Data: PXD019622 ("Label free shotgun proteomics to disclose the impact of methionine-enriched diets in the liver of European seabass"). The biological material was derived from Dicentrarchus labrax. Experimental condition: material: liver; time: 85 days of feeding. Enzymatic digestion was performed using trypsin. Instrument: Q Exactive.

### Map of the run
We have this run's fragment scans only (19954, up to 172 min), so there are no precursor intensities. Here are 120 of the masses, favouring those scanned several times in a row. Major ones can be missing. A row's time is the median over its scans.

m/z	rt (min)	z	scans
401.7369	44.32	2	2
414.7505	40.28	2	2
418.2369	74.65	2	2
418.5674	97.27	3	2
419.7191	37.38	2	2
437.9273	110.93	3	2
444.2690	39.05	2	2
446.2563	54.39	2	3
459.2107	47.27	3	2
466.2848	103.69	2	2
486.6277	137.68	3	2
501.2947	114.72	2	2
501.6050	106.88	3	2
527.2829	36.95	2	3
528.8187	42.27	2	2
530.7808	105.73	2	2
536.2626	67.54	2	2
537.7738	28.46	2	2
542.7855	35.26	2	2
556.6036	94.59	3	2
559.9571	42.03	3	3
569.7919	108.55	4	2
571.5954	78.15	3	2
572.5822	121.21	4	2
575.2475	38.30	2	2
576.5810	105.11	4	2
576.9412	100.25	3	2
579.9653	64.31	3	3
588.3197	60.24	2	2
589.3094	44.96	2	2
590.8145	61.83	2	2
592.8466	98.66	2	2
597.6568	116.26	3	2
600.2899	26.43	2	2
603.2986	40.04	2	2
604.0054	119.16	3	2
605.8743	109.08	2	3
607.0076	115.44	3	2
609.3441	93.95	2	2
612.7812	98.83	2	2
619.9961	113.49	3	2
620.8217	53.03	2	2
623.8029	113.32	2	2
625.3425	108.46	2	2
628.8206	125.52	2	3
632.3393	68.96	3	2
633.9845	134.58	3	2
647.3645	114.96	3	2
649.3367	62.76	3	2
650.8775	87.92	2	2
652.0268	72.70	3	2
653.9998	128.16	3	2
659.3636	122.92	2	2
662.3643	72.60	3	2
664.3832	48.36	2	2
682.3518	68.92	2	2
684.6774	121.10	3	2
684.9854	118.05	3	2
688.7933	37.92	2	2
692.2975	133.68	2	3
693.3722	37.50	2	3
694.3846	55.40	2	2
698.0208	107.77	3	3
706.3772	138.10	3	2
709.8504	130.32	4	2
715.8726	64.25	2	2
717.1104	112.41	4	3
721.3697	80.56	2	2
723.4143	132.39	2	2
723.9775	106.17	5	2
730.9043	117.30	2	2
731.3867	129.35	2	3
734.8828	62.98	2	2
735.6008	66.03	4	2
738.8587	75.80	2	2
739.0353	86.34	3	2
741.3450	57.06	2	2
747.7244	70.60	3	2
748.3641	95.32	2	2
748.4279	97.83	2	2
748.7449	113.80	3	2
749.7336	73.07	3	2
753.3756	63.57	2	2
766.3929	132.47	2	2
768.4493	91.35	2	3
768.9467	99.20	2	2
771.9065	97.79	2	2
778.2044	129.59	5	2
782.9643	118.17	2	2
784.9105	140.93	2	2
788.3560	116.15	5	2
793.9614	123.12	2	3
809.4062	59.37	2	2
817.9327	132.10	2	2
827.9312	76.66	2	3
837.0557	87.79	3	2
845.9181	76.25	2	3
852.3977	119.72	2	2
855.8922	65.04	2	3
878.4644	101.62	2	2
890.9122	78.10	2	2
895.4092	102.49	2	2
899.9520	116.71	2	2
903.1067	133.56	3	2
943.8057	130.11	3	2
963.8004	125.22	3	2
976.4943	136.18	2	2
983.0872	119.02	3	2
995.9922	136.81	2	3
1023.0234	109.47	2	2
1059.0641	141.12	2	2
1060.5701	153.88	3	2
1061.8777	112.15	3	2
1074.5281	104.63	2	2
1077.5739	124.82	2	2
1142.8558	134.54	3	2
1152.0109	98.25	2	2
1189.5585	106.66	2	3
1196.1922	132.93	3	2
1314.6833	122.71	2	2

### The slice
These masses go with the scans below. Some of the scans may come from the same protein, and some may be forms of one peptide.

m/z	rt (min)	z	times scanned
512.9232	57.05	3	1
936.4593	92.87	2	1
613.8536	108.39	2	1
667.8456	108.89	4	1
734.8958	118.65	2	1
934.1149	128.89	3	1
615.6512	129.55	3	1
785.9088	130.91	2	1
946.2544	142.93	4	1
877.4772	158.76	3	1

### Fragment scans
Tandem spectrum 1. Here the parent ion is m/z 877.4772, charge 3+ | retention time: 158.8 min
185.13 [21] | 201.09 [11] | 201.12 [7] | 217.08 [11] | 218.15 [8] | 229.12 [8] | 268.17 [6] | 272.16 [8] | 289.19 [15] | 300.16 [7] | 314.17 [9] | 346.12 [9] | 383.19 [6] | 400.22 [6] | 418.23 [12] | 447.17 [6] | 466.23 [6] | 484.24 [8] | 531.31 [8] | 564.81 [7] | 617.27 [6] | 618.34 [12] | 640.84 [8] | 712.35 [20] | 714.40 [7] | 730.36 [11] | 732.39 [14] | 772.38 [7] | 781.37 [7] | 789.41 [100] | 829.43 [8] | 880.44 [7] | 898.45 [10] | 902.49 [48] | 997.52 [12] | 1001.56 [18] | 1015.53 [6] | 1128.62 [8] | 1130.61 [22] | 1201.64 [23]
Explained peaks: y2 218.15 | y3 289.19 | y4 418.23 | y5 531.31 | y6 618.34 | y7 732.39 | y8 789.41 | y9 902.49 | y10 1001.56 | y11 1130.61 | y12 1201.64 | b2 185.13 | b3 272.16 | b7 730.36 | b8 829.43 | b10 1015.53 | b11 1128.62 | y2-NH3 201.12 | y4-H2O 400.22 | y8-NH3 772.38 | b4-H2O 383.19 | b7-H2O 712.35 | b9-H2O 898.45 | b10-H2O 997.52 | int(AE) 201.09 | int(SE) 217.08 | int(EV) 229.12 | int(AEV) 300.16 | int(LAE) 314.17 | int(SEE) 346.12 | int(SEET) 447.17
Match: ALSEETVVSVLSTLAEVLGNSLEAAK
Conf.: confident, 99%

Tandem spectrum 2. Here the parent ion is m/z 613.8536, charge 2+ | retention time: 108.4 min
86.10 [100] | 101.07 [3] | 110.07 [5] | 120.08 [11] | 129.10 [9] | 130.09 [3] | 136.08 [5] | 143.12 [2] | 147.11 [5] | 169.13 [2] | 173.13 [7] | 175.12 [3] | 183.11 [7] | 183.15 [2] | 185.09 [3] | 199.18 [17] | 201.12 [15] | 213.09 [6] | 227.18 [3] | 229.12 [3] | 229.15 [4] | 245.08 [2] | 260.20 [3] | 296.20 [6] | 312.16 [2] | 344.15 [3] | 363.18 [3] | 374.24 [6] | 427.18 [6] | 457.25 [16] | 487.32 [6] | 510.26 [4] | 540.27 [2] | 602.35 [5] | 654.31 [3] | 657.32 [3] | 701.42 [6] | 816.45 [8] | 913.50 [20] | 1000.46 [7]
Explained peaks: y1 147.11 | y2 260.20 | y3 374.24 | y4 487.32 | y5 602.35 | y6 701.42 | y7 816.45 | y8 913.50 | y8++ 457.25 | b2 201.12 | y1-H2O 129.10 | y1-NH3 130.09 | b2-H2O 183.11 | b3-H2O 296.20 | a2 173.13 | int(PD-CO) 185.09 | int(PD) 213.09 | int(DI) 229.12 | int(PDV) 312.16 | int(PDVD) 427.18 | int(PDVDI) 540.27 | int(PDVDIN) 654.31 | immonium L/I 86.10
Match: ISLPDVDINLK
Conf.: confident, 99%
Likely co-fragmented peptide: LLDEVFFSEK/2 at m/z 613.82, with b2 227.18 | y3 363.18 | y4 510.26 | y5 657.32 | y8 1000.46

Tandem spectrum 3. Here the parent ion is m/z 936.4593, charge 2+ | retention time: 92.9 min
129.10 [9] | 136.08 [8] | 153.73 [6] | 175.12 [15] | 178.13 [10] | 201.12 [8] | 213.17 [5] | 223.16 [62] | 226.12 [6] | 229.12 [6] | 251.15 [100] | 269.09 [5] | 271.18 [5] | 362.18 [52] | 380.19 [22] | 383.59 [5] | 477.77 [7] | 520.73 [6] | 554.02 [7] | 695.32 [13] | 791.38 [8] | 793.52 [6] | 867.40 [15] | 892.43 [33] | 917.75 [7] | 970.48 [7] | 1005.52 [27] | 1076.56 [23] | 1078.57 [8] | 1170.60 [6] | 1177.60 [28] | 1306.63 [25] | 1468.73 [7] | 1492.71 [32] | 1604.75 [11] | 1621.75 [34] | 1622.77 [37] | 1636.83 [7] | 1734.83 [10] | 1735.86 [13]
Explained peaks: y1 175.12 | y7 791.38 | y8 892.43 | y9 1005.52 | y10 1076.56 | y11 1177.60 | y12 1306.63 | y13 1492.71 | y14 1621.75 | y15 1734.83 | b2 251.15 | b3 380.19 | b5 695.32 | b7 867.40 | y2-NH3 271.18 | y14-NH3 1604.75 | b3-H2O 362.18 | a2 223.16
Match: HLEWETAITNTAGC(cam)LR
Conf.: leaning, 65%
Runners-up: HLEWETALTNTAGC(cam)LR (doubtful, 35%)
These differ only by I and L, which have the same mass.

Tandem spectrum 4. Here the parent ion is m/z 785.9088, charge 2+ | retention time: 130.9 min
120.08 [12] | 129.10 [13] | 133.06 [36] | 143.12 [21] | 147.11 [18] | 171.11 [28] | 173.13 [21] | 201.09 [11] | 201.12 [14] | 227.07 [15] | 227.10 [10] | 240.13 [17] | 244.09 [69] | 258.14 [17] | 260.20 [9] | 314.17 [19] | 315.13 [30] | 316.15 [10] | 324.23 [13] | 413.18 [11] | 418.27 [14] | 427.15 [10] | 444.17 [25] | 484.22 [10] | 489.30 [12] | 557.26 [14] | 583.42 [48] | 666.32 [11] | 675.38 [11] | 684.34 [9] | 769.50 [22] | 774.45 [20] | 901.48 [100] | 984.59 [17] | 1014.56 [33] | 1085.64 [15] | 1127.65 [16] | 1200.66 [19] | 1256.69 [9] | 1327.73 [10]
Explained peaks: y1 147.11 | y4 418.27 | y5 489.30 | y6 675.38 | y8 901.48 | y9 1014.56 | y10 1127.65 | y11 1256.69 | y12 1327.73 | b2 244.09 | b3 315.13 | b4 444.17 | b5 557.26 | y1-H2O 129.10 | y2-NH3 201.12 | b2-NH3 227.07 | b4-NH3 427.15 | int(AE) 201.09 | int(PE) 227.10 | int(AEL) 314.17 | int(LLP) 324.23 | int(PEW) 413.18 | int(PEWA) 484.22 | int(PEWASL) 684.34
Match: DQAELLPEWASLAK
Conf.: confident, 99%

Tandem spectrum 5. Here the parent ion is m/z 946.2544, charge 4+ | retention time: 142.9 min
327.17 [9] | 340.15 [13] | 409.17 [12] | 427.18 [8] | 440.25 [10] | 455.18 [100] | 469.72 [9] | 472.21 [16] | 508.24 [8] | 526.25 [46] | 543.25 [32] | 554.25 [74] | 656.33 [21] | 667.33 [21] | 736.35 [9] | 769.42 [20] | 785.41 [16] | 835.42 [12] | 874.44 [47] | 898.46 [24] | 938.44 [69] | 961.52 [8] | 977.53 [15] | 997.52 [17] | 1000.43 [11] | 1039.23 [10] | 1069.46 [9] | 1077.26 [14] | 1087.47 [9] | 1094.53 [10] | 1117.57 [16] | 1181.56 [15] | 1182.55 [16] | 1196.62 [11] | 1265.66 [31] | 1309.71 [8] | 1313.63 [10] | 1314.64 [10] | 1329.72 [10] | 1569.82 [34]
Explained peaks: y3 472.21 | y4 543.25 | y5 656.33 | y6 769.42 | y7 898.46 | y8 997.52 | y10 1196.62 | y11 1309.71 | y13 1569.82 | y13++ 785.41 | y22++ 1265.66 | y23++ 1329.72 | y28+++ 1039.23 | b3 340.15 | b4 455.18 | b5 554.25 | b6 667.33 | b7-H2O 736.35 | b8-H2O 835.42 | a4 427.18 | a5 526.25
Match: (pyro)-QIDDVLSVASIKPTVLQVEGHPYLAQVELLAHC(cam)R
Conf.: fairly confident, 90%

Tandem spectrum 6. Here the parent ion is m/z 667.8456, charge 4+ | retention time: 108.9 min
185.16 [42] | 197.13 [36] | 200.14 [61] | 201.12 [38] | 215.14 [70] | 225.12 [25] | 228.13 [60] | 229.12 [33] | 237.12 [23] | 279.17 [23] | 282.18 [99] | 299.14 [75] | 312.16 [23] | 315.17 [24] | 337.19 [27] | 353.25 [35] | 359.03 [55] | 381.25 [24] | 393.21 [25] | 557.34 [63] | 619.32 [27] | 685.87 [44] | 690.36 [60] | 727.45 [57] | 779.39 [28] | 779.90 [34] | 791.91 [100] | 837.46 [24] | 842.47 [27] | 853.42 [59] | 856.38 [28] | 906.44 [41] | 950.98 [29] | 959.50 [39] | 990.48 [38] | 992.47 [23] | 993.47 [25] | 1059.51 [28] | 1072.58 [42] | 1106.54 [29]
Explained peaks: y6 619.32 | y7 690.36 | y8 853.42 | y9 990.48 | y14++ 779.39 | y19++ 1059.51 | y14++ isotope 779.90
Match: GIPALVSMLDNPNKEVHYAAC(cam)GALK
Conf.: fairly confident, 90%

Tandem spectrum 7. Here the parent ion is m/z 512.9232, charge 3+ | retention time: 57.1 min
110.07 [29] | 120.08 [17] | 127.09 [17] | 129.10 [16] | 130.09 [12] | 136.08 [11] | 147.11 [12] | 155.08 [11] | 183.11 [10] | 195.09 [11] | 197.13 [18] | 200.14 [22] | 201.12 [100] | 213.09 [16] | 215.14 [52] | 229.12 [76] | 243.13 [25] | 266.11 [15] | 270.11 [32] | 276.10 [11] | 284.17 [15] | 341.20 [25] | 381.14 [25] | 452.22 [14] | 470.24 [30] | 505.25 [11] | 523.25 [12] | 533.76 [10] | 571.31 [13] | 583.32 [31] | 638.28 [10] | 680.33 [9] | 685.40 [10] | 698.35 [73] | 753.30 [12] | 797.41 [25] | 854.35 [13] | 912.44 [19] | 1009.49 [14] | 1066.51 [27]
Explained peaks: y1 147.11 | y2 284.17 | y3 341.20 | y4 470.24 | y5 583.32 | y6 698.35 | y7 797.41 | y8 912.44 | y9 1009.49 | y9++ 505.25 | y10 1066.51 | y10++ 533.76 | b2 229.12 | y1-H2O 129.10 | y1-NH3 130.09 | y4-H2O 452.22 | y6-H2O 680.33 | a2 201.12 | int(GP-CO) 127.09 | int(GP) 155.08 | int(GH) 195.09 | int(PD) 213.09 | int(EI-CO) 215.14 | int(EI) 243.13 | int(GPD) 270.11 | immonium H 110.07
Match: VEIEGPDVDIEGHK
Conf.: confident, 99%

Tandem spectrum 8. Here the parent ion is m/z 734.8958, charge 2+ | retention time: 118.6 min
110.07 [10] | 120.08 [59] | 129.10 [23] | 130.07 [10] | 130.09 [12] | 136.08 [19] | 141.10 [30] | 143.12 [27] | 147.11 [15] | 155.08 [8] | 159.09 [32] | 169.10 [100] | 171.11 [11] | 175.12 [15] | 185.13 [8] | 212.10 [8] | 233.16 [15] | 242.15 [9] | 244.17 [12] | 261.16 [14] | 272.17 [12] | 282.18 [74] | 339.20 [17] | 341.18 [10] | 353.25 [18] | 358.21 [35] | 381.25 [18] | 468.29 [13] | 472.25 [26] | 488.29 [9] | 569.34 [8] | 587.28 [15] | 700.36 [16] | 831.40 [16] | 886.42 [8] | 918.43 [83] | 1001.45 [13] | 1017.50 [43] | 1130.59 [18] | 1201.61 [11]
Explained peaks: y1 147.11 | y2 261.16 | y3 358.21 | y4 472.25 | y5 587.28 | y6 700.36 | y7 831.40 | y8 918.43 | y9 1017.50 | y10 1130.59 | y11 1201.61 | b2 171.11 | b4 339.20 | y1-H2O 129.10 | y1-NH3 130.09 | y3-NH3 341.18 | a2 143.12 | int(PA-CO) 141.10 | int(PA) 169.10 | int(AL) 185.13 | int(NP) 212.10 | int(IPA) 282.18 | int(PALV) 381.25
Match: GIPALVSMLDNPNK
Conf.: confident, 99%

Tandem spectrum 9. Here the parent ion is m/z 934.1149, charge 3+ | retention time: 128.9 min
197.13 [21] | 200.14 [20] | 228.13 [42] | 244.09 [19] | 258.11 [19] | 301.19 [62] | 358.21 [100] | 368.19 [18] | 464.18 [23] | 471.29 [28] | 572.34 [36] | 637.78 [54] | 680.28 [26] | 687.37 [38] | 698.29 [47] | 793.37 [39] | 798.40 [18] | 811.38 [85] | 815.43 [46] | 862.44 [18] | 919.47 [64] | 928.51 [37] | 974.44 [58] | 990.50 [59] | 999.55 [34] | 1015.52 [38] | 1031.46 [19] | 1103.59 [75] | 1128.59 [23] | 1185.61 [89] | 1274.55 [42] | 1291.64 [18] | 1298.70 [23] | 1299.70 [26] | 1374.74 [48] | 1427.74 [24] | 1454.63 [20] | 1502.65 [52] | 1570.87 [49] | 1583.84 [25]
Explained peaks: y3 301.19 | y4 358.21 | y5 471.29 | y6 572.34 | y7 687.37 | y8 815.43 | y9 928.51 | y10 999.55 | y11 1128.59 | y12 1185.61 | y13 1298.70 | y14 1427.74 | b6 698.29 | b7 811.38 | b8 974.44 | b9 1031.46 | b11 1274.55 | b11++ 637.78 | b13 1502.65 | y8-NH3 798.40 | b6-H2O 680.28 | b7-H2O 793.37 | int(NE) 244.09 | int(GEA) 258.11 | int(YGNE) 464.18 | y13 isotope 1299.70
Match: HIDC(cam)ATIYGNEVEIGEALQDTLGPGK
Conf.: fairly confident, 90%

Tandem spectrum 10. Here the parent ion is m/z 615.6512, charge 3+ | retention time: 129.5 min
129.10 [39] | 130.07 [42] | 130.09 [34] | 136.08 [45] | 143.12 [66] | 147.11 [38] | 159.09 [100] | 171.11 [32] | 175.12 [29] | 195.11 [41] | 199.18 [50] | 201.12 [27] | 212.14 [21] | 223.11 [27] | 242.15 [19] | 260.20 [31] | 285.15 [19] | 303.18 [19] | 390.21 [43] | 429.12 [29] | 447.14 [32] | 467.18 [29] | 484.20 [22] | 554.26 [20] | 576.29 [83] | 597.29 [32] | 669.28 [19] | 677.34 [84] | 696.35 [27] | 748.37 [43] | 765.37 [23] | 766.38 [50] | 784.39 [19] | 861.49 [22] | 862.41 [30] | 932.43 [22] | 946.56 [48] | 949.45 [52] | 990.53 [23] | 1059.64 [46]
Explained peaks: y1 175.12 | y3 303.18 | y4 390.21 | y5 576.29 | y6 677.34 | y7 748.37 | y8 862.41 | y9 949.45 | b2 171.11 | b3 285.15 | b8-NH3 766.38 | a2 143.12 | int(IS) 201.12 | int(GIA) 242.15 | immonium W 159.09
Match: GLNWGIAAISNATWSGAR
Conf.: confident, 99%

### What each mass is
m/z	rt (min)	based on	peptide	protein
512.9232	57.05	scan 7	VEIEGPDVDIEGHK	PDZ domain-containing protein (A0A8P4KK15)
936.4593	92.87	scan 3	HLEWETAITNTAGC(cam)LR (I or L uncertain)	Catenin (cadherin-associated protein), delta 1 (A0A8C4H626)
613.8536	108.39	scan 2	ISLPDVDINLK	PDZ domain-containing protein (A0A8P4KK15)
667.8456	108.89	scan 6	GIPALVSMLDNPNKEVHYAAC(cam)GALK	Catenin (cadherin-associated protein), delta 1 (A0A8C4H626)
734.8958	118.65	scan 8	GIPALVSMLDNPNK	Catenin (cadherin-associated protein), delta 1 (A0A8C4H626)
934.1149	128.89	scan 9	HIDC(cam)ATIYGNEVEIGEALQDTLGPGK	akr1a1b
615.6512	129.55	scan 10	GLNWGIAAISNATWSGAR	suox
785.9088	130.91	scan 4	DQAELLPEWASLAK	mmut
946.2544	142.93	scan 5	(pyro)-QIDDVLSVASIKPTVLQVEGHPYLAQVELLAHC(cam)R	akr1a1b
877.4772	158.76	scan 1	ALSEETVVSVLSTLAEVLGNSLEAAK	a variant or close relative of Catenin (cadherin-associated protein), delta 1 (A0A8C4H626)

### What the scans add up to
- Scans 1, 3, 6 and 8: 4 peptides of Catenin (cadherin-associated protein), delta 1 (A0A8C4H626) or of its close relatives.
- Scans 2 and 7: 2 peptides of PDZ domain-containing protein (A0A8P4KK15). These scans cover residues 3015-3028 and 3644-3654 of its 6551 residues.
- Scans 5 and 9: 2 peptides of alcohol dehydrogenase (NADP(+)) (akr1a1b, A0A8P4GBU0). These scans cover residues 42-67 and 167-200 of its 324 residues.